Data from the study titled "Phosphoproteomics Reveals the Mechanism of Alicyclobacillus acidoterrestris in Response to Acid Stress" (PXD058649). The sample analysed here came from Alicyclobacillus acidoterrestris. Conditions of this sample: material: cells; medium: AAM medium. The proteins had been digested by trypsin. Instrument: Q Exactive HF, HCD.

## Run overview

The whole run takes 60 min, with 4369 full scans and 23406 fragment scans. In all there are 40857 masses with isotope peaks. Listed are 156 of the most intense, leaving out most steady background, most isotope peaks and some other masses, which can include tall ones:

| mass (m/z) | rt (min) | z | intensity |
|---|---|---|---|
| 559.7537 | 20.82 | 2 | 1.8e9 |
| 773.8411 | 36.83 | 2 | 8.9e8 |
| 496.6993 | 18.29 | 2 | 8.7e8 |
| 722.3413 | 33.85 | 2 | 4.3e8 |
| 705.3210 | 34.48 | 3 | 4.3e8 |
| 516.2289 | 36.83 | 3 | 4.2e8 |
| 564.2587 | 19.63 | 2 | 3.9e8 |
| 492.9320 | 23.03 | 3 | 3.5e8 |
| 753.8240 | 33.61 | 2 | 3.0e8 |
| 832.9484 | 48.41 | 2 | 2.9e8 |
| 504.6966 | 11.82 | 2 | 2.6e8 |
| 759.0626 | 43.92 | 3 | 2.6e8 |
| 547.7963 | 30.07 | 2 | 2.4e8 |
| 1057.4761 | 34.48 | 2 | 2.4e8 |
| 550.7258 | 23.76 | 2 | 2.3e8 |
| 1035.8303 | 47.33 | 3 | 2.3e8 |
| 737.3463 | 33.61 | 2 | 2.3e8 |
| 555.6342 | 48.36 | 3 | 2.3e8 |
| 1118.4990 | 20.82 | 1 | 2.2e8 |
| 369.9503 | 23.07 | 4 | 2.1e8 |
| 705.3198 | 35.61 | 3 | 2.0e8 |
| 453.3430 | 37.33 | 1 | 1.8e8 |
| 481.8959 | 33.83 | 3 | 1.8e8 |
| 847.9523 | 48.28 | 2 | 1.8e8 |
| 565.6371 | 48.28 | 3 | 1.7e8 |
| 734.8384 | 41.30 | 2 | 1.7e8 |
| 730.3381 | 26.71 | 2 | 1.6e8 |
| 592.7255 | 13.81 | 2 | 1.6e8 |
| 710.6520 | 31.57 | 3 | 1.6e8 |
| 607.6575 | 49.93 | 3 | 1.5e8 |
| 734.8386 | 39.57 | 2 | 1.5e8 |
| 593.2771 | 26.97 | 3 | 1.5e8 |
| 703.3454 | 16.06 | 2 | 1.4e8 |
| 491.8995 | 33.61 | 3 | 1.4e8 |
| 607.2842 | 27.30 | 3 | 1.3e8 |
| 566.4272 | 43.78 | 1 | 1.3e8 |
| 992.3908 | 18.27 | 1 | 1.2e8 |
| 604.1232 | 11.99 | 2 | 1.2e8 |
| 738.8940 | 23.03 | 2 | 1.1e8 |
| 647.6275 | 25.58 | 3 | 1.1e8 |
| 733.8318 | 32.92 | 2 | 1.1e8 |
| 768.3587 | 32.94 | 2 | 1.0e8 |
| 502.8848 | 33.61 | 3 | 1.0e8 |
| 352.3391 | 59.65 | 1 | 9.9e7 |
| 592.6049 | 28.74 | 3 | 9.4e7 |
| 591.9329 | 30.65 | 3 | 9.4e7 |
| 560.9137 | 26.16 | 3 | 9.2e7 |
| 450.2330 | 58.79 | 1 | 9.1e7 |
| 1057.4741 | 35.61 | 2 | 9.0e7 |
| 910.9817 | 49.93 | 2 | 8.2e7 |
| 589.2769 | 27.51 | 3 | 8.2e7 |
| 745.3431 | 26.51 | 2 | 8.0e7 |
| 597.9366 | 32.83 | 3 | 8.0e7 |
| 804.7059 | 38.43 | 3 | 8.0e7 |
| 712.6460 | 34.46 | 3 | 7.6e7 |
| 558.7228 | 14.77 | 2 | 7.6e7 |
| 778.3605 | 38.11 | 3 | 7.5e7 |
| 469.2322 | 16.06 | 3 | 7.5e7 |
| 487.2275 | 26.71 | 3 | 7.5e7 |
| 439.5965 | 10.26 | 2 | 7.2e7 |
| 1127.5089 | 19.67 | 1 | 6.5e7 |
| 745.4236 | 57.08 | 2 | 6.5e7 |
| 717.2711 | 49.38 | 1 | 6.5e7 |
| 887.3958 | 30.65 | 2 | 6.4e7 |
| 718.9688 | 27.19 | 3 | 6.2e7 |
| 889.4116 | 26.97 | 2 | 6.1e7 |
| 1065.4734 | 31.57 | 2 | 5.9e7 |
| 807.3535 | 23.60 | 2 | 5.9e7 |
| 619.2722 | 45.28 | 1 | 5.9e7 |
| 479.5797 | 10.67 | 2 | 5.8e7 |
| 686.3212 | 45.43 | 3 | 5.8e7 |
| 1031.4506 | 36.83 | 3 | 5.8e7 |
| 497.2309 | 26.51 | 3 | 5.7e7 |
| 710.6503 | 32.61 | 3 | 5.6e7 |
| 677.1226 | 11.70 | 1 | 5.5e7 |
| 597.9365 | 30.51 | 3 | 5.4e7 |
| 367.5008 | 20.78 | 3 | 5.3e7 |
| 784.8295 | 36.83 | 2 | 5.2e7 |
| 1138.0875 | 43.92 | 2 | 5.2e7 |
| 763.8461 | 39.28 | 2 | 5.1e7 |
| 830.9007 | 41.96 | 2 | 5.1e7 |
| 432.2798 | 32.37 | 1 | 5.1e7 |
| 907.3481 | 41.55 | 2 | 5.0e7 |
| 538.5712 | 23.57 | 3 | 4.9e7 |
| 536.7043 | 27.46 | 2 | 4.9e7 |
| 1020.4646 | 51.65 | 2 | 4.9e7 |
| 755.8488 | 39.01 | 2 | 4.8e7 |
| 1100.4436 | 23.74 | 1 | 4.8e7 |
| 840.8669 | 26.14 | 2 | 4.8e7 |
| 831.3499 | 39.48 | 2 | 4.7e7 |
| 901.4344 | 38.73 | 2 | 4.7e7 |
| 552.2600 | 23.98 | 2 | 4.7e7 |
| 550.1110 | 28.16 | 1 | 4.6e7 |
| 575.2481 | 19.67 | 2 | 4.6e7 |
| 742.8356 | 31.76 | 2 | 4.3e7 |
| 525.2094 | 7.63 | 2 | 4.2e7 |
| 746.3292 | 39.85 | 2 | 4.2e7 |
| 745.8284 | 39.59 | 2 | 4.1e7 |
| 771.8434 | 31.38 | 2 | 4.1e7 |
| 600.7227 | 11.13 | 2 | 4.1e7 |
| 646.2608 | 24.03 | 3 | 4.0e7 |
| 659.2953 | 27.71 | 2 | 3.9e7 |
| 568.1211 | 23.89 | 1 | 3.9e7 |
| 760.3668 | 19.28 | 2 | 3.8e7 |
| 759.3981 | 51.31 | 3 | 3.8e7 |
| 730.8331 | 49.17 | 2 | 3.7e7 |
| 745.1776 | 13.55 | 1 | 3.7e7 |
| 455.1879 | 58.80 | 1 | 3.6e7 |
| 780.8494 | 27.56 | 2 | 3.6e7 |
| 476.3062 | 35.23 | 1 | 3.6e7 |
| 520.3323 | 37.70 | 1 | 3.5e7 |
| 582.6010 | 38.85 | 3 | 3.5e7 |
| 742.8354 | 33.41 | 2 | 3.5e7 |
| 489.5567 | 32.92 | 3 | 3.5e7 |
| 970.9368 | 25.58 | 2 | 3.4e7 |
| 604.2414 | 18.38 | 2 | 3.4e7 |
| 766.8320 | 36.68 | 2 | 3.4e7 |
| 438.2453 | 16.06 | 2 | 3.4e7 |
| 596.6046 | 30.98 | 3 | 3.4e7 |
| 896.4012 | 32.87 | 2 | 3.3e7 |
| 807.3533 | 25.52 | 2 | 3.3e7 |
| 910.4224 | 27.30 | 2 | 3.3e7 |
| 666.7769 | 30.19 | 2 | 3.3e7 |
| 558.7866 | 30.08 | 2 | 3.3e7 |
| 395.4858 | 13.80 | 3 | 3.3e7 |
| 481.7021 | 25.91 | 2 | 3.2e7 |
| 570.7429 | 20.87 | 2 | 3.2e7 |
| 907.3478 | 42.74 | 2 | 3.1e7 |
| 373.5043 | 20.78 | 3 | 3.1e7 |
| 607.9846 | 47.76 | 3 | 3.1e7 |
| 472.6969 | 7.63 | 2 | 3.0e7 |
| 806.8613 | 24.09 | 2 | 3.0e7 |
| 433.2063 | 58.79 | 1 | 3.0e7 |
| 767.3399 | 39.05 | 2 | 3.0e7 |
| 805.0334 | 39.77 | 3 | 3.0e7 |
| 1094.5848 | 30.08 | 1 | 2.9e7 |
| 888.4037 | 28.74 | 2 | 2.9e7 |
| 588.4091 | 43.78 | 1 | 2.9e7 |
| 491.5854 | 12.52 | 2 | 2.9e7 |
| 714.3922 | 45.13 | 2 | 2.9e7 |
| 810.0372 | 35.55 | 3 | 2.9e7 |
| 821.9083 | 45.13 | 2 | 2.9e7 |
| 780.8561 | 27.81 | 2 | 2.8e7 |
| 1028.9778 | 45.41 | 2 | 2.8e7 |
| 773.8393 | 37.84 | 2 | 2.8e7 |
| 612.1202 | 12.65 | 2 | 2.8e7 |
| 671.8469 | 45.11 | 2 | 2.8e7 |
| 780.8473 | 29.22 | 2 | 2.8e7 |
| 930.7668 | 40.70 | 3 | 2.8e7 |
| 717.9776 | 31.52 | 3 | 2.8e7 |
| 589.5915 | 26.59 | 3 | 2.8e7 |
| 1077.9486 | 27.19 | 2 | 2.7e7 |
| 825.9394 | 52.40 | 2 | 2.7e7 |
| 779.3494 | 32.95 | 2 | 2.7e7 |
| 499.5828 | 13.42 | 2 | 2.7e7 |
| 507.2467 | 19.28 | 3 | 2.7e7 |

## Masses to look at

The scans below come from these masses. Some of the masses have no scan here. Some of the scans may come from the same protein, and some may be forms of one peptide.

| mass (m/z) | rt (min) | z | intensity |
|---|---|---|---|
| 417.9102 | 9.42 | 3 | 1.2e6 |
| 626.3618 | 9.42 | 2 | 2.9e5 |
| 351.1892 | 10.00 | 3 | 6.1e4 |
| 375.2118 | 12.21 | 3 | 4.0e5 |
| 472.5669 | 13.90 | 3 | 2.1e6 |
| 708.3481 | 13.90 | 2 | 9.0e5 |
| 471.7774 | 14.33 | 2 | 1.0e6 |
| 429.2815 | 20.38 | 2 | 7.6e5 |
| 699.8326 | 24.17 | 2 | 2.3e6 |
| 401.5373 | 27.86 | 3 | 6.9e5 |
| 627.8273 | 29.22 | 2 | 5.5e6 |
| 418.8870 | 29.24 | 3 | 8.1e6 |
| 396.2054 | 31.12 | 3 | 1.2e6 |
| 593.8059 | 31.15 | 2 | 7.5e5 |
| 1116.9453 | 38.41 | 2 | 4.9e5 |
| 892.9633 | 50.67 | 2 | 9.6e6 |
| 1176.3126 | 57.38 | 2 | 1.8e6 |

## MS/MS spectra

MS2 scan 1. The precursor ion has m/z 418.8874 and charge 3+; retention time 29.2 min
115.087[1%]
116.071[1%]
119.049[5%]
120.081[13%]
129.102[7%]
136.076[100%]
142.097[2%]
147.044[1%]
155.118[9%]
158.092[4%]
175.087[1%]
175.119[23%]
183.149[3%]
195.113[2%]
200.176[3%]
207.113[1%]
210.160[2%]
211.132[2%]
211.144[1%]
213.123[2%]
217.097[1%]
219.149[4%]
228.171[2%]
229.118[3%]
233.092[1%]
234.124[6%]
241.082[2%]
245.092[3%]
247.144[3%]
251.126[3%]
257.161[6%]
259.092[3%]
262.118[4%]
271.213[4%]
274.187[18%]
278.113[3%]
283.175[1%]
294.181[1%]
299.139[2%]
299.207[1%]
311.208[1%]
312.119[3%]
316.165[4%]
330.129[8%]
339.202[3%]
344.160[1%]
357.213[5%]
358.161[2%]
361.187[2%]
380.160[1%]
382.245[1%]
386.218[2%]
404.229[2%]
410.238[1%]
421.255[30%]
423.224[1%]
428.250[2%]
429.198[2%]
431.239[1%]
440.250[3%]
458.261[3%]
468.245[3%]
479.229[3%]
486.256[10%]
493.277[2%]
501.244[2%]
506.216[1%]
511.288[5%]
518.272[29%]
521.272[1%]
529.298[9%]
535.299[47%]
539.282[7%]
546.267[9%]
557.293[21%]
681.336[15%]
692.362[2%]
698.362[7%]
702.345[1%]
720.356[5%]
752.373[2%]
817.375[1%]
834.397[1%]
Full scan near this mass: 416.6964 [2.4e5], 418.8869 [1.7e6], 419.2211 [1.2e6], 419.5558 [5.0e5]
Best match: KVEEAYNFVR
Posterior probability: 99%
Fragment annotation: Imm-F = 120.081, Imm-Y = 136.076, y1-17 = 158.092, y1 = 175.119, a2 = 200.176, b2-18 = 210.160, y3^2 = 211.132, b2-17 = 211.144, FV-28 internal = 219.149, b2 = 228.171, VE internal = 229.118, NF-28 internal = 234.124, EE-18 internal = 241.082, FV internal = 247.144, y2-17 = 257.161, EE internal = 259.092, NF internal = 262.118, y2 = 274.187, YN internal = 278.113, EEA-18 internal = 312.119, EEA internal = 330.129, b3-18 = 339.202, b3 = 357.213, VEE internal = 358.161, NFV internal = 361.187, y3-17 = 404.229, y3 = 421.255, VEEA internal = 429.198, a4 = 458.261, b4-18 = 468.245, b4 = 486.256, y4-17 = 518.272, a5 = 529.298, y4 = 535.299, b5-18 = 539.282, b5 = 557.293, y5-17 = 681.336, a6 = 692.362, y5 = 698.362, b6-18 = 702.345, b6 = 720.356, y6-17 = 752.373, b7-17 = 817.375, b7 = 834.397

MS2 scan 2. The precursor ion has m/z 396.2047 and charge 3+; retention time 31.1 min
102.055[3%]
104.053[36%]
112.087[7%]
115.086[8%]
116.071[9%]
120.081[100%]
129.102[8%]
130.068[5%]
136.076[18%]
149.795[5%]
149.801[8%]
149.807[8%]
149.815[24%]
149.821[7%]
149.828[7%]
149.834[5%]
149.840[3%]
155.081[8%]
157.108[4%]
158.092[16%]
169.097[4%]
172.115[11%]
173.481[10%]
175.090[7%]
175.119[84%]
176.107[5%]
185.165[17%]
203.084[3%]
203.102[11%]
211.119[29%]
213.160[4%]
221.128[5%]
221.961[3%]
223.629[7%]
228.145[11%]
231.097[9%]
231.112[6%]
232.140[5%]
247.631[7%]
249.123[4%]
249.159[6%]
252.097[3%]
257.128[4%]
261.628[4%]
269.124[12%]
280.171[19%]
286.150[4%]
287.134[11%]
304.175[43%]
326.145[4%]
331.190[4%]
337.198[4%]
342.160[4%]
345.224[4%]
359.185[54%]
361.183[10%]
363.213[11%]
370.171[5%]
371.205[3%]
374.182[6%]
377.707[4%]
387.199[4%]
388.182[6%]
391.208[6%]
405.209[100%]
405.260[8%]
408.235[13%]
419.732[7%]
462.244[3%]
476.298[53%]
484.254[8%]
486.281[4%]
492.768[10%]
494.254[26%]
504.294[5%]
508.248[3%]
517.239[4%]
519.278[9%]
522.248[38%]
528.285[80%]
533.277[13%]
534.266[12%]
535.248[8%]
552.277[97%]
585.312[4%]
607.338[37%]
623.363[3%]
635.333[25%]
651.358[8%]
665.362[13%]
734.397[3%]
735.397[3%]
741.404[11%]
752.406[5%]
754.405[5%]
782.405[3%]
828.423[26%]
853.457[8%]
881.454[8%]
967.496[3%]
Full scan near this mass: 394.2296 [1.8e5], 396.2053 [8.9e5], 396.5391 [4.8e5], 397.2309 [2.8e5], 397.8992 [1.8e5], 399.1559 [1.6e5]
Best match: MARYIFTER
Posterior probability: 99%
Fragment annotation: Imm-E = 102.055, Imm-M = 104.053, Imm-R-17 = 112.087, Imm-F = 120.081, Imm-Y = 136.076, y1-18 = 157.108, y1-17 = 158.092, a2 = 175.090, y1 = 175.119, b2 = 203.084, TE-28 internal = 203.102, FT-28 internal = 221.128, AR internal = 228.145, TE internal = 231.097, FT-18 internal = 231.112, FT internal = 249.123, b4^2 = 261.628, y2-18 = 286.150, y2-17 = 287.134, a3 = 331.190, b3-17 = 342.160, b3 = 359.185, y3-18 = 387.199, y3-17 = 388.182, ARY internal = 391.208, y3 = 405.209, y7-17^2 = 484.254, y7^2 = 492.768, a4 = 494.254, ARYI internal = 504.294, y8-18^2 = 519.278, b4 = 522.248, y8^2 = 528.285, y4-18 = 534.266, y4-17 = 535.248, y4 = 552.277, a5 = 607.338, b5 = 635.333, y5 = 665.362, a6 = 754.405, b6 = 782.405, y6 = 828.423, y7-17 = 967.496

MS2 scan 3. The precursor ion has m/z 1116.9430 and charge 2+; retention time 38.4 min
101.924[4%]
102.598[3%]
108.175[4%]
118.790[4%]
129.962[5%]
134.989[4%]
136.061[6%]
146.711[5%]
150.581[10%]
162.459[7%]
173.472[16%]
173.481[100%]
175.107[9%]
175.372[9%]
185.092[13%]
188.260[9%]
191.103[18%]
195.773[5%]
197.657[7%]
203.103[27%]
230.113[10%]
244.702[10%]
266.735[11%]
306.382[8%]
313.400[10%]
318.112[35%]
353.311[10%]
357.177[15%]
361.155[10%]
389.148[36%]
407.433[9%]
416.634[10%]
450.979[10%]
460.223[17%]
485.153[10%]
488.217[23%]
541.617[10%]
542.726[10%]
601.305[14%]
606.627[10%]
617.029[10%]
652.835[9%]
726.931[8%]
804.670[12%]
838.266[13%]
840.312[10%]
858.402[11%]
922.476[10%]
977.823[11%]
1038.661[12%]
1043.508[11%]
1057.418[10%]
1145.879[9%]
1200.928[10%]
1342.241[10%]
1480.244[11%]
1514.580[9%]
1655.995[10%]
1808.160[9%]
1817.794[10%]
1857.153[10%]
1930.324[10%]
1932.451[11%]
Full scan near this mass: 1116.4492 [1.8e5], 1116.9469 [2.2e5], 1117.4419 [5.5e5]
Best match: MADAVLEGAQGQSES[Phospho]EEETTA
Posterior probability: 35%
Next best: MADAVLEGAQGQS[Phospho]ESEEETTA [30%]; MADAVLEGAQGQSESEEET[Phospho]TA [20%]
Localization is not certain.
Fragment annotation (top candidate): y2 = 191.103, b3 = 318.112, a4 = 361.155, b4 = 389.148, a5 = 460.223, b5 = 488.217, b6 = 601.305, b9 = 858.402, y18-98 = 1817.794

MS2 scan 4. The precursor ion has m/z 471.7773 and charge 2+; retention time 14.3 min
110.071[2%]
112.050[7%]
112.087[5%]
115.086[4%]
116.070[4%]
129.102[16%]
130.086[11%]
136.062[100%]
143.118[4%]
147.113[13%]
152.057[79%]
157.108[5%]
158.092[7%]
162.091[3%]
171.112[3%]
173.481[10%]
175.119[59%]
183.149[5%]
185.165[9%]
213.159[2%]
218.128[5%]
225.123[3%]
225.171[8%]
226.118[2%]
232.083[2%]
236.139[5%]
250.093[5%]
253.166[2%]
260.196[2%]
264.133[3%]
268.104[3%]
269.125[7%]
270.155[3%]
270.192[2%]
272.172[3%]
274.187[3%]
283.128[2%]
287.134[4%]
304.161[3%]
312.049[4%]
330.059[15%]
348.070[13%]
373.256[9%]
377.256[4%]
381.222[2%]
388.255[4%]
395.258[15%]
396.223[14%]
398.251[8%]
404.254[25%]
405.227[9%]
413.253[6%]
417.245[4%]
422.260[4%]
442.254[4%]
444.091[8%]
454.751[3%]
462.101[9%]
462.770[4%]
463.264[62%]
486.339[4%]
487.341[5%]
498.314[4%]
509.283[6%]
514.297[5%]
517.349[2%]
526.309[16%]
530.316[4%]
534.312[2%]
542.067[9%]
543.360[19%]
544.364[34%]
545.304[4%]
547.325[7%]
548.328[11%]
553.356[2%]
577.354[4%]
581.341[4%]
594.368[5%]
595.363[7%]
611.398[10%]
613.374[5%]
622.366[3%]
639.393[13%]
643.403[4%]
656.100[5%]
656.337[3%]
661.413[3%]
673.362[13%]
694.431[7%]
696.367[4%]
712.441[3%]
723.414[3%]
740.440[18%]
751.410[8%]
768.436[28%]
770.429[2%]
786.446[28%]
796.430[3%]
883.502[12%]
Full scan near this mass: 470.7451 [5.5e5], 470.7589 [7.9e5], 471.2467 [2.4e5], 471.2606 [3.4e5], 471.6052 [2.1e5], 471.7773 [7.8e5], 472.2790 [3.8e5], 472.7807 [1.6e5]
Best match: RLQQLER
Posterior probability: 99%
Fragment annotation: Imm-R-17 = 112.087, y1-18 = 157.108, y1-17 = 158.092, y1 = 175.119, b2-17 = 253.166, b2 = 270.192, y2-17 = 287.134, y2 = 304.161, b3-17 = 381.222, b3 = 398.251, y3 = 417.245, p-18^2 = 462.770, p-17^2 = 463.264, a4 = 498.314, b4-17 = 509.283, b4 = 526.309, y4 = 545.304, a5 = 611.398, b5-17 = 622.366, b5 = 639.393, y5-17 = 656.337, y5 = 673.362, a6 = 740.440, b6-17 = 751.410, b6 = 768.436, y6 = 786.446

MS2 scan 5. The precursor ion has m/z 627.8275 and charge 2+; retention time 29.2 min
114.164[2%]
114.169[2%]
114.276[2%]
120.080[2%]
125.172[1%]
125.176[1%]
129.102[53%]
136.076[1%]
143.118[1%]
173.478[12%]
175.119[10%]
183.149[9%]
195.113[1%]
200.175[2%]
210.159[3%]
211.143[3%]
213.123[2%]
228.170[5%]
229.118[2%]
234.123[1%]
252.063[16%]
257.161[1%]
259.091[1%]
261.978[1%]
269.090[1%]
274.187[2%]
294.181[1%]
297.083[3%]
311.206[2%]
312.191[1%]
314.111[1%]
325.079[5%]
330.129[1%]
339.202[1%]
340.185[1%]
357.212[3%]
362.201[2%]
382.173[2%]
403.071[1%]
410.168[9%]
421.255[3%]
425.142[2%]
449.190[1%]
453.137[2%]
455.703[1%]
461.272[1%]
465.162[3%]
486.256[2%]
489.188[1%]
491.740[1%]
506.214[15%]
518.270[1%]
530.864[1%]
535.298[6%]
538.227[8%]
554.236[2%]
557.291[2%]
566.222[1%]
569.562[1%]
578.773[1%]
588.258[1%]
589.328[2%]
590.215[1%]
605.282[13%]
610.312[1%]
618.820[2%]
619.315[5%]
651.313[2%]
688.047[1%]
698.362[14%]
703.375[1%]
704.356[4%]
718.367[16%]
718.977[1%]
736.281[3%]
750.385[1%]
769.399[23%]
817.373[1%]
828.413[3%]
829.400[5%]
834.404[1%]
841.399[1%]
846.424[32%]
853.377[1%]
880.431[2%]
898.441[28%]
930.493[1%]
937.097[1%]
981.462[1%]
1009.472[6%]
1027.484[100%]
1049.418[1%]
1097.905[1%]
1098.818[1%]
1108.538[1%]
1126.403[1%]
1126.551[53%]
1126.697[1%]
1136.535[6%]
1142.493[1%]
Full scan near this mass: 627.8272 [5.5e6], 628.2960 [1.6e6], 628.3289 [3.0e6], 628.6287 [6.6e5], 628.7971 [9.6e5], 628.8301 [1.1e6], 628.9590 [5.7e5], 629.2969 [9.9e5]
The same neutral mass as scan 1, at another charge and at about the same time. Shared peaks include scan 1's b4, b5, b7, y1, y2, y3, y4 and y5.
Best match: KVEEAYNFVR
Posterior probability: 99%
Fragment annotation: Imm-F = 120.080, Imm-Y = 136.076, y1 = 175.119, a2 = 200.175, b2-18 = 210.159, b2-17 = 211.143, b2 = 228.170, VE internal = 229.118, y2-17 = 257.161, EE internal = 259.091, y2 = 274.187, EEA internal = 330.129, b3-18 = 339.202, b3-17 = 340.185, b3 = 357.212, y3 = 421.255, b4 = 486.256, y4-17 = 518.270, y4 = 535.298, b5 = 557.291, p-18^2 = 618.820, p-17^2 = 619.315, y5 = 698.362, y6 = 769.399, b7-17 = 817.373, b7 = 834.404, y7-18 = 880.431, y7 = 898.441, b8 = 981.462, y8-18 = 1009.472, y8 = 1027.484, y9-18 = 1108.538, y9 = 1126.551

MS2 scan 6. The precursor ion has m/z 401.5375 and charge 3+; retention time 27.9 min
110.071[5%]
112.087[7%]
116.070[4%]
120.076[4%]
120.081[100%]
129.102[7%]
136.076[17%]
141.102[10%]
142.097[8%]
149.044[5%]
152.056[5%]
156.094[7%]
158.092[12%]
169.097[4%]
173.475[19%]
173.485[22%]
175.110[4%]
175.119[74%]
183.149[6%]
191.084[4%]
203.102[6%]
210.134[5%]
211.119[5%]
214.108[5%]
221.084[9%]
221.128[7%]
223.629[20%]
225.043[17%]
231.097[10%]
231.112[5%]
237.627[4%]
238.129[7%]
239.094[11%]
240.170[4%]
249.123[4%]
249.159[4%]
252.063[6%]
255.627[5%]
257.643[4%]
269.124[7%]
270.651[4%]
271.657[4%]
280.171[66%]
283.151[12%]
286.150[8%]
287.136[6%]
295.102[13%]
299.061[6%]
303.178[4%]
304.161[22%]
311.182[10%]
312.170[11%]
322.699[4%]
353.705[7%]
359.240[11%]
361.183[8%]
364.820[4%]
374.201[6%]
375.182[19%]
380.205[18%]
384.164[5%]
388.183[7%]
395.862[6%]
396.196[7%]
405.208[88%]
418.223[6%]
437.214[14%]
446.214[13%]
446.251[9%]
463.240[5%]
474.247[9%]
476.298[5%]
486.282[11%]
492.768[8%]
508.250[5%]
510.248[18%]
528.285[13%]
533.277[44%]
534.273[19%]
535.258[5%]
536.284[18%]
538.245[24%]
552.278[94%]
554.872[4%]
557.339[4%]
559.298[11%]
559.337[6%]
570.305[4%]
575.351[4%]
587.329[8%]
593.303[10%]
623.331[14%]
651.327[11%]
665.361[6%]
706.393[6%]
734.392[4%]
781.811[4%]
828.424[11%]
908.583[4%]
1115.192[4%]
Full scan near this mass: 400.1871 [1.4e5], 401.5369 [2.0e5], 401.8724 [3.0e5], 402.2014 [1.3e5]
Against scan 2, this peptide measures about 16.00 Da heavier. Shared peaks include scan 2's y1, y3, y4, y5, y6, y7^2 and y8^2. Shifted by that mass: that scan's b3 to 375.182, b4 to 538.245, b5 to 651.327.
Best match: M[Oxidation]ARYIFTER
Posterior probability: 99%
Fragment annotation: Imm-R-17 = 112.087, Imm-F = 120.081, Imm-Y = 136.076, y1-17 = 158.092, y1 = 175.119, a2 = 191.084, TE-28 internal = 203.102, FT-28 internal = 221.128, TE internal = 231.097, FT-18 internal = 231.112, FT internal = 249.123, y2-18 = 286.150, y2-17 = 287.136, y2 = 304.161, b3-64 = 311.182, b3 = 375.182, p-64^3 = 380.205, y3-17 = 388.183, p-17^3 = 395.862, p-17^3 iso1 = 396.196, y3 = 405.208, b4-64 = 474.247, y7^2 = 492.768, a4 = 510.248, y8^2 = 528.285, b4 = 538.245, y4 = 552.278, b5-64 = 587.329, a5 = 623.331, b5 = 651.327, y5 = 665.361, y6 = 828.424

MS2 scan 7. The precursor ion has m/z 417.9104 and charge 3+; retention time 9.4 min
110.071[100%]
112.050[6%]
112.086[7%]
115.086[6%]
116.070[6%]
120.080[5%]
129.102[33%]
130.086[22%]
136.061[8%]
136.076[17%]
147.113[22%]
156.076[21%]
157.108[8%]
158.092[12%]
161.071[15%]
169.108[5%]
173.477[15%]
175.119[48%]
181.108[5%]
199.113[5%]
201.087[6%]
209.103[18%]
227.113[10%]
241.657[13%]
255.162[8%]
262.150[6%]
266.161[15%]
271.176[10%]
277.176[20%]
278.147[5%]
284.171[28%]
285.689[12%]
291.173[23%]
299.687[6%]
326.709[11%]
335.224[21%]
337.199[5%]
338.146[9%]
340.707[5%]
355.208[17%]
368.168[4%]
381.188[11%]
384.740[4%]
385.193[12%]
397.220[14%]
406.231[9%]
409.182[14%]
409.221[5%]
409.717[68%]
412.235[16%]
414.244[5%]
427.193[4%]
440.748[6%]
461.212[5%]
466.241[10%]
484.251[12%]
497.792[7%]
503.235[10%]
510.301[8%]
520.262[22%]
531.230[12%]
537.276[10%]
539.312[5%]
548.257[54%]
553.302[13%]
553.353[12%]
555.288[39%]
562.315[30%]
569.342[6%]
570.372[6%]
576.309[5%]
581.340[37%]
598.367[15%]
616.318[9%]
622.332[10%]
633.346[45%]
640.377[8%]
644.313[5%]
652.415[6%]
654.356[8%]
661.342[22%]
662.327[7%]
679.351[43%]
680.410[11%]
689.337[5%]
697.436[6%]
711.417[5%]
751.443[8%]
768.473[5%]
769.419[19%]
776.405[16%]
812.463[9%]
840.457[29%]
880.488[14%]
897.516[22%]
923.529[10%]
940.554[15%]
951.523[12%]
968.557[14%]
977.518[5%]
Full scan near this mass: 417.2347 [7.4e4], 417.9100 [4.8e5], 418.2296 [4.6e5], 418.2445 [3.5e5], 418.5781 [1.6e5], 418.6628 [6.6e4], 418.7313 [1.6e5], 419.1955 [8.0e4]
Best match: KERIAVAEAHK
Posterior probability: 99%
Fragment annotation: Imm-H = 110.071, Imm-R-17 = 112.086, y1-18 = 129.102, y1-17 = 130.086, y1 = 147.113, b3-17^2 = 199.113, b4-18^2 = 255.162, y2-18 = 266.161, y5^2 = 278.147, y2 = 284.171, b5-17^2 = 291.173, b5^2 = 299.687, y3-18 = 337.199, EAH internal = 338.146, b6-17^2 = 340.707, y3 = 355.208, b7^2 = 384.740, b3-17 = 397.220, AEAH internal = 409.182, p-17^3 = 412.235, b3 = 414.244, b8-17^2 = 440.748, y4-18 = 466.241, y4 = 484.251, y9^2 = 497.792, b4-17 = 510.301, y5-18 = 537.276, y5 = 555.288, y10^2 = 562.315, a5 = 570.372, b5-17 = 581.340, b5 = 598.367, y6 = 654.356, b6-17 = 680.410, b6 = 697.436, b7-17 = 751.443, b7 = 768.473, b8-17 = 880.488, b8 = 897.516, a9 = 940.554, b9-17 = 951.523, b9 = 968.557

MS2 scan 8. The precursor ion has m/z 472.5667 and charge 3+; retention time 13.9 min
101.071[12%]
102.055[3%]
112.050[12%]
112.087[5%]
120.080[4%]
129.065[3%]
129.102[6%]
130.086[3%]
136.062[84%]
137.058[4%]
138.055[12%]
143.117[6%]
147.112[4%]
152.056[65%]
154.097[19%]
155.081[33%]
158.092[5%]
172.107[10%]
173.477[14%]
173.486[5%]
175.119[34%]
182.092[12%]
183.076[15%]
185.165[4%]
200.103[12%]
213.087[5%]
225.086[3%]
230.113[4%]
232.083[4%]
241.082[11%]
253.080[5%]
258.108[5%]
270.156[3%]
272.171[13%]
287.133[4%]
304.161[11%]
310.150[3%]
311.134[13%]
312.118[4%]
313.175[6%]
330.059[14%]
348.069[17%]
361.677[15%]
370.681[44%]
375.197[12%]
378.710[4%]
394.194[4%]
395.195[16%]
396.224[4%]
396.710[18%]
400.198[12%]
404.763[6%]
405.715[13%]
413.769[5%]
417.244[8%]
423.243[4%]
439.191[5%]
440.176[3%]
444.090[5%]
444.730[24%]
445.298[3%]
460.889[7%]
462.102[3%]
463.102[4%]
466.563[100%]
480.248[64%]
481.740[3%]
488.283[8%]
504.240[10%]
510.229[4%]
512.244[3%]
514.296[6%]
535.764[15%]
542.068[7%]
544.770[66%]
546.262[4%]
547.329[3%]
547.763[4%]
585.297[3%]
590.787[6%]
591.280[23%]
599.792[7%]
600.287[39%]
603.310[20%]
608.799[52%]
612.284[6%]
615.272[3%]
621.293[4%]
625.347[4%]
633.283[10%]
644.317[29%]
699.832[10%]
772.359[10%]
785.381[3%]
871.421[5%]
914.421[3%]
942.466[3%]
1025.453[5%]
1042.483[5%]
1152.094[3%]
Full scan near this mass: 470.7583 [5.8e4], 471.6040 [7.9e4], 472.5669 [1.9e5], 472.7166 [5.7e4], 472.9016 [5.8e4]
Best match: QAQEAVREEAER
Posterior probability: 99%
Fragment annotation: a1 = 101.071, Imm-E = 102.055, Imm-R-17 = 112.087, y1-17 = 158.092, a2 = 172.107, y1 = 175.119, b2-18 = 182.092, b2-17 = 183.076, b2 = 200.103, QE-28 internal = 230.113, QE internal = 258.108, y2-17 = 287.133, y2 = 304.161, b3-18 = 310.150, b3-17 = 311.134, y3 = 375.197, y6^2 = 395.195, b4-18 = 439.191, b4-17 = 440.176, y7^2 = 444.730, p-18^3 = 466.563, y8^2 = 480.248, y4 = 504.240, b5-18 = 510.229, b9-18^2 = 512.244, y9-18^2 = 535.764, y9^2 = 544.770, b10-18^2 = 547.763, y10-18^2 = 599.792, y10-17^2 = 600.287, y10^2 = 608.799, b11-18^2 = 612.284, y5-18 = 615.272, b11^2 = 621.293, y5 = 633.283, y11^2 = 644.317, y6-17 = 772.359, y7-17 = 871.421, y8-17 = 942.466

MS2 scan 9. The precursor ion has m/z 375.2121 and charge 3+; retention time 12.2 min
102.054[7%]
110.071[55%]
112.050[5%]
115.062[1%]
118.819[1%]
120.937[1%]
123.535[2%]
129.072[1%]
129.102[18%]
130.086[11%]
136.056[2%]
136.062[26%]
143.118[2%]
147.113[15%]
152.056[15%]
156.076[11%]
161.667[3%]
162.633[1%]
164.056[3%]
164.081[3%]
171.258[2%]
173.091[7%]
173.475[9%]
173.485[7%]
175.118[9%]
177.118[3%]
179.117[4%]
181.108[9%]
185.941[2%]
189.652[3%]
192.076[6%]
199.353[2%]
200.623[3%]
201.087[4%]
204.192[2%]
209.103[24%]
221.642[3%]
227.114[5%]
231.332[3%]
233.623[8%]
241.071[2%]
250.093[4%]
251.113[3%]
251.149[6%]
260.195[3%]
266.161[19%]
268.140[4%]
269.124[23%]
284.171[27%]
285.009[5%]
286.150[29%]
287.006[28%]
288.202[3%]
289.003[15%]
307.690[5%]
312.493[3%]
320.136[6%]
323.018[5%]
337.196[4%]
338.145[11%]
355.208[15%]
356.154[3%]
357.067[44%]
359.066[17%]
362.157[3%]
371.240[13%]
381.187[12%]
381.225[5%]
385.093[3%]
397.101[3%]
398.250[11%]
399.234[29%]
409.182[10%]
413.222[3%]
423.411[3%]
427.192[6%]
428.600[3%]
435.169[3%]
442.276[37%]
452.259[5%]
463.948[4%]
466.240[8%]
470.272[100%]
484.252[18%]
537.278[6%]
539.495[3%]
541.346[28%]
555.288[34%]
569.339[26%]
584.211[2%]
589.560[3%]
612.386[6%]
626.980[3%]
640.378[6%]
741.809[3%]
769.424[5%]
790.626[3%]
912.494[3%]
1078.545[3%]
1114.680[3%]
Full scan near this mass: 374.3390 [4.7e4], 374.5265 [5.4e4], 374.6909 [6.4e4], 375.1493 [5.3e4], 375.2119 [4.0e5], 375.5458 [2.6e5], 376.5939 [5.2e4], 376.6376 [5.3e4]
Against scan 7, this peptide measures about 128.09 Da lighter. Shared peaks include that scan's y1, y2, y3, y4 and y5. Moved by the same mass: scan 7's b3 to 286.150 (b2 here), b5 to 470.272 (b4 here), b6 to 569.339 (b5 here), b7 to 640.378 (b6 here), b8 to 769.424 (b7 here).
Best match: ERIAVAEAHK
Posterior probability: 99%
Fragment annotation: a1 = 102.054, Imm-H = 110.071, y1-18 = 129.102, y1-17 = 130.086, y1 = 147.113, AE-28 internal = 173.091, AH-28 internal = 181.108, AE internal = 201.087, AH internal = 209.103, y4-18^2 = 233.623, y2-18 = 266.161, b2-18 = 268.140, b2-17 = 269.124, y2 = 284.171, b2 = 286.150, EAH-18 internal = 320.136, y3-18 = 337.196, EAH internal = 338.145, y3 = 355.208, a3 = 371.240, b3-18 = 381.225, b3 = 399.234, AEAH internal = 409.182, a4 = 442.276, b4-18 = 452.259, y4-18 = 466.240, b4 = 470.272, y4 = 484.252, y5-18 = 537.278, a5 = 541.346, y5 = 555.288, b5 = 569.339, a6 = 612.386, b6 = 640.378, b7 = 769.424

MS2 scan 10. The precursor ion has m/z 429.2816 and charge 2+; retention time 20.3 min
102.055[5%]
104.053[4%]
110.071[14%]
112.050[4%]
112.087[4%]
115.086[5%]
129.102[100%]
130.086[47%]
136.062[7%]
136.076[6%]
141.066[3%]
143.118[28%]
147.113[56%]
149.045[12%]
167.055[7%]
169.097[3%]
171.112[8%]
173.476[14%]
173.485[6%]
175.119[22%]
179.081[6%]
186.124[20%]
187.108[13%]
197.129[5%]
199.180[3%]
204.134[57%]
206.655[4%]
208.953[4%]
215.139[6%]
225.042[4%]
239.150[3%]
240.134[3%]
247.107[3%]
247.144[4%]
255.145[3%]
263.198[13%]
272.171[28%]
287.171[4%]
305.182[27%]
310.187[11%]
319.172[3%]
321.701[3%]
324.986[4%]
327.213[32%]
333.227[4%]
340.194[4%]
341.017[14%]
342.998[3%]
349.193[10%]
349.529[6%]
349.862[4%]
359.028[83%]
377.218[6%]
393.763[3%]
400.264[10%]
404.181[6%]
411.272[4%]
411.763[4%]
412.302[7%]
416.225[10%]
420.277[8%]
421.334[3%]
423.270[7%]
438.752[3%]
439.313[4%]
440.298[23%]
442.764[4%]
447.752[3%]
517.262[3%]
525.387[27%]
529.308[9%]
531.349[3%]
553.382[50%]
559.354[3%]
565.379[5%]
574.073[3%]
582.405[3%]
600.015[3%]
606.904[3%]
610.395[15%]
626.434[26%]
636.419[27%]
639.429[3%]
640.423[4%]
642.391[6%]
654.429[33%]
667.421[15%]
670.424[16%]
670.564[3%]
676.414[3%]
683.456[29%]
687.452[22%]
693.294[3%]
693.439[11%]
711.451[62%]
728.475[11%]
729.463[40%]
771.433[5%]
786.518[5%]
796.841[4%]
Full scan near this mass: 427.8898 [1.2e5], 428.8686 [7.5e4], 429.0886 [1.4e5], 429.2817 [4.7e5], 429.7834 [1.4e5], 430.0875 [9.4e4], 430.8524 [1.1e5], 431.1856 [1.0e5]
Best match: AVRLLTGK
Posterior probability: 99%
Fragment annotation: Imm-R-17 = 112.087, y1-18 = 129.102, y1-17 = 130.086, a2 = 143.118, y1 = 147.113, b2 = 171.112, y2-18 = 186.124, y2-17 = 187.108, LT-18 internal = 197.129, y2 = 204.134, LT internal = 215.139, y3-18 = 287.171, y3 = 305.182, b3-17 = 310.187, b3 = 327.213, y7^2 = 393.763, a4 = 412.302, p-18^2 = 420.277, b4-17 = 423.270, b4 = 440.298, a5 = 525.387, y5 = 531.349, b5 = 553.382, a6 = 626.434, b6-18 = 636.419, b6 = 654.429, y6-17 = 670.424, a7 = 683.456, y6 = 687.452, b7-18 = 693.439, b7 = 711.451, y7 = 786.518

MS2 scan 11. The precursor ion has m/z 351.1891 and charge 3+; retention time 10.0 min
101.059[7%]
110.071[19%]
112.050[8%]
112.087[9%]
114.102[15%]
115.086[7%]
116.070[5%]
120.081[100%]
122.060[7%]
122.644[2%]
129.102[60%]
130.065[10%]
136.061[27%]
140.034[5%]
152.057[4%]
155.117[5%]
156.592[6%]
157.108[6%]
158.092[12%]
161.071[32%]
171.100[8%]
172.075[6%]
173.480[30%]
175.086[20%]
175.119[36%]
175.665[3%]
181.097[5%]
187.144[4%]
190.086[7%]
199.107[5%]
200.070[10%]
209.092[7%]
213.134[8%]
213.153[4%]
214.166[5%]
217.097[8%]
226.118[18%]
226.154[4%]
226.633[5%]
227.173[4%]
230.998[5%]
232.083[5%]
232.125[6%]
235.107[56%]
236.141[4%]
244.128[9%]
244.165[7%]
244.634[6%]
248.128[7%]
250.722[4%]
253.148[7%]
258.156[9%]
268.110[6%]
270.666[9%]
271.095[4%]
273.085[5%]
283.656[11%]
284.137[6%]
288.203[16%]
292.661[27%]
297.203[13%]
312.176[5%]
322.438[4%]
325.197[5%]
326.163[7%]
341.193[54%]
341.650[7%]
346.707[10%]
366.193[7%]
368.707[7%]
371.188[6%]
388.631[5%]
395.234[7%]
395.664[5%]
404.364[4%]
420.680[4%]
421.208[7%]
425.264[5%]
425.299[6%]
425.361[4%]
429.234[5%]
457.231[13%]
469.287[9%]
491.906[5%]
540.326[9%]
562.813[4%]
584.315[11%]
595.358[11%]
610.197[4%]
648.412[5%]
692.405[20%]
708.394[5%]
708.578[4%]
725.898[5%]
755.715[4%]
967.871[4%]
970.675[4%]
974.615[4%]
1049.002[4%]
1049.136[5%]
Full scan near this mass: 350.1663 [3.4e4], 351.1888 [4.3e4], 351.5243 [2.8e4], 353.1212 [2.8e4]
Best match: none found

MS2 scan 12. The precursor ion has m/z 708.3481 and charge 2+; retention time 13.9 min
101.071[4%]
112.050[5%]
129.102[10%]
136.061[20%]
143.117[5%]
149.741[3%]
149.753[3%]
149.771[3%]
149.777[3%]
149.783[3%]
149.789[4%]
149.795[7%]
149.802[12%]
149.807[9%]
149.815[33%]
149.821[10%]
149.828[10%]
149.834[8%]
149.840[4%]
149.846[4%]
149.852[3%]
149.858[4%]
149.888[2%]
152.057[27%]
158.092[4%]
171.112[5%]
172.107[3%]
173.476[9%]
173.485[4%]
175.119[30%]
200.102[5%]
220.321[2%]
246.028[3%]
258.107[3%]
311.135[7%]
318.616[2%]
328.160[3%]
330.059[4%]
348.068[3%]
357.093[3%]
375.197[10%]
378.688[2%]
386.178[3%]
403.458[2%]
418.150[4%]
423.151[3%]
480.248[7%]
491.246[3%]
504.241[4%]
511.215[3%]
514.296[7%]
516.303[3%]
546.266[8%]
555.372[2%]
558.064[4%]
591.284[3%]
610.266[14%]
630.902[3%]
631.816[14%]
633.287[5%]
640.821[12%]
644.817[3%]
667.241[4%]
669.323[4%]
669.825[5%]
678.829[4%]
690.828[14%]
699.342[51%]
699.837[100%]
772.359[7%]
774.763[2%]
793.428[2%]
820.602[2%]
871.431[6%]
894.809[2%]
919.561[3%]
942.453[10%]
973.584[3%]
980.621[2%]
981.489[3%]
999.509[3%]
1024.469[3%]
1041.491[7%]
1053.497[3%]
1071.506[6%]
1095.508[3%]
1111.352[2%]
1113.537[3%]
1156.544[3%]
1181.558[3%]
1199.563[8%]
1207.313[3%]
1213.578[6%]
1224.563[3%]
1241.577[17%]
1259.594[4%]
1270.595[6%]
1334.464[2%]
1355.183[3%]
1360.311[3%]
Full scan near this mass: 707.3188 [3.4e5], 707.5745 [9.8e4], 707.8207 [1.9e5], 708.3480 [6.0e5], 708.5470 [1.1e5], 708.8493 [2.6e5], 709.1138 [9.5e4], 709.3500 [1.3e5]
The same neutral mass as scan 8, at another charge and at about the same time. Shared peaks include that scan's b2, y1, y3, y4, y5 and y8^2.
Best match: QAQEAVREEAER
Posterior probability: 99%
Fragment annotation: a1 = 101.071, AV-28 internal = 143.117, y1-17 = 158.092, AV internal = 171.112, a2 = 172.107, y1 = 175.119, b2 = 200.102, QE internal = 258.107, b3-17 = 311.135, b3 = 328.160, y3 = 375.197, y8^2 = 480.248, y4 = 504.241, b5-17 = 511.215, y5 = 633.287, p-18^2 = 699.342, p-17^2 = 699.837, y6-17 = 772.359, y7-17 = 871.431, y8-17 = 942.453, b9-17 = 1024.469, b9 = 1041.491, y9-17 = 1071.506, b10-17 = 1095.508, y10-17 = 1199.563, a11 = 1213.578, b11-17 = 1224.563, b11 = 1241.577, y11-17 = 1270.595

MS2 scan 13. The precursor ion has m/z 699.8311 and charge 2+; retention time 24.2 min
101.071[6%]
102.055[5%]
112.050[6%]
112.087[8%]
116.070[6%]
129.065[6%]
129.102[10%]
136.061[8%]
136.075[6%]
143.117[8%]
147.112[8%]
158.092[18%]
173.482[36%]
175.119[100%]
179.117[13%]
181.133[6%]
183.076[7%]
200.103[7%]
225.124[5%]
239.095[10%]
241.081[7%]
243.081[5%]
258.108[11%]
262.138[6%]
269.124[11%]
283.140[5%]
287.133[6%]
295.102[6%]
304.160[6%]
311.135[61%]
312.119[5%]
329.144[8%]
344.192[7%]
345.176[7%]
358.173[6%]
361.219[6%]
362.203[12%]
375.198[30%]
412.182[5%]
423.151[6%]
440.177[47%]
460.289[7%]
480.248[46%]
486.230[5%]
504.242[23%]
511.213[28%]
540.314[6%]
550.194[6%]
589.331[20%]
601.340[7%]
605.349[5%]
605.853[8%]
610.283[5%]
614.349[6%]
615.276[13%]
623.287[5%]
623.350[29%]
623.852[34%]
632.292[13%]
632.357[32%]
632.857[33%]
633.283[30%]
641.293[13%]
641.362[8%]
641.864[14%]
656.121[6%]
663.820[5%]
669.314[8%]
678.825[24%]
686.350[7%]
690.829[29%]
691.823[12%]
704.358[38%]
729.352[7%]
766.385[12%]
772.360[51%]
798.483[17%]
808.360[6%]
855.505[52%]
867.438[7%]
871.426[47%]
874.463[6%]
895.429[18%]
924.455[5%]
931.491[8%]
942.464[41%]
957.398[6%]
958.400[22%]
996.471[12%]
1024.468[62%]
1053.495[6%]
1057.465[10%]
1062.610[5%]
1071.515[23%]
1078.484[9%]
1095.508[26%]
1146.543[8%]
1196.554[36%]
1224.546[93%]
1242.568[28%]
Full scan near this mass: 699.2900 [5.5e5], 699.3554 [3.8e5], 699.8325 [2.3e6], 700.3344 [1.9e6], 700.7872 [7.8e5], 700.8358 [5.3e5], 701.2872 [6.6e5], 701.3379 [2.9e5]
Compared with scan 8, the neutral mass is about 17.03 Da lighter. The peaks in common include scan 8's y1, y2, y3, y4, y5 and y8^2. Moved by the same mass: scan 8's b2 to 183.076.
Best match: [Gln->pyro-Glu]-QAQEAVREEAER
Posterior probability: 99%
Fragment annotation: Imm-Q = 101.071, Imm-E = 102.055, Imm-R-17 = 112.087, y1-17 = 158.092, y1 = 175.119, b2 = 183.076, AQ internal = 200.103, QE internal = 258.108, a3 = 283.140, y2-17 = 287.133, y2 = 304.160, b3 = 311.135, AQE internal = 329.144, y3-17 = 358.173, y3 = 375.198, a4 = 412.182, b4-17 = 423.151, b4 = 440.177, y8^2 = 480.248, y4-18 = 486.230, y4 = 504.242, b5 = 511.213, b6 = 610.283, y5-18 = 615.276, y5 = 633.283, p-18^2 = 690.829, b7 = 766.385, y6-17 = 772.360, y7-17 = 871.426, b8 = 895.429, y8-17 = 942.464, a9 = 996.471, b9 = 1024.468, y9-17 = 1071.515, b10-17 = 1078.484, b10 = 1095.508, a11 = 1196.554, b11 = 1224.546

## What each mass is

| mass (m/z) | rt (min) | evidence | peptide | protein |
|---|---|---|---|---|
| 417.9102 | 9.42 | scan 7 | KERIAVAEAHK | rpsB |
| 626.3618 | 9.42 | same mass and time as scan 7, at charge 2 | KERIAVAEAHK | rpsB |
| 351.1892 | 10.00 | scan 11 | not assigned | - |
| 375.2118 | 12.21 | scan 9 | ERIAVAEAHK | rpsB |
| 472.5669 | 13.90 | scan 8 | QAQEAVREEAER | rpsB |
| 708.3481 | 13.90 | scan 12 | QAQEAVREEAER | rpsB |
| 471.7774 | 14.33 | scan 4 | RLQQLER | rpsB |
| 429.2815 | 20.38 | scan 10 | AVRLLTGK | rpsB |
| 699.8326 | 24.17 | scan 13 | [Gln->pyro-Glu]-QAQEAVREEAER | rpsB |
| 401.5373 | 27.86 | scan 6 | M[Oxidation]ARYIFTER | rpsB |
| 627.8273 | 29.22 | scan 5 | KVEEAYNFVR | rpsB |
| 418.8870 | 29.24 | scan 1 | KVEEAYNFVR | rpsB |
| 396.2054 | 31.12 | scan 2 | MARYIFTER | rpsB |
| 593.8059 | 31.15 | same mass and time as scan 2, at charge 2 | MARYIFTER | rpsB |
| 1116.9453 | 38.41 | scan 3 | MADAVLEGAQGQSES[Phospho]EEETTA (site uncertain) | rpsB |
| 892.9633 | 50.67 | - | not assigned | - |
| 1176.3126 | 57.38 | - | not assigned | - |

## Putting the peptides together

- Scans 1, 2, 3, 4, 5, 6, 7, 8, 9, 10, 12 and 13: 8 peptides of Small ribosomal subunit protein uS2 (rpsB, T0D3P8). These scans cover residues 27-35, 49-58, 75-86, 113-119, 168-178 and 209-237 of its 237 residues.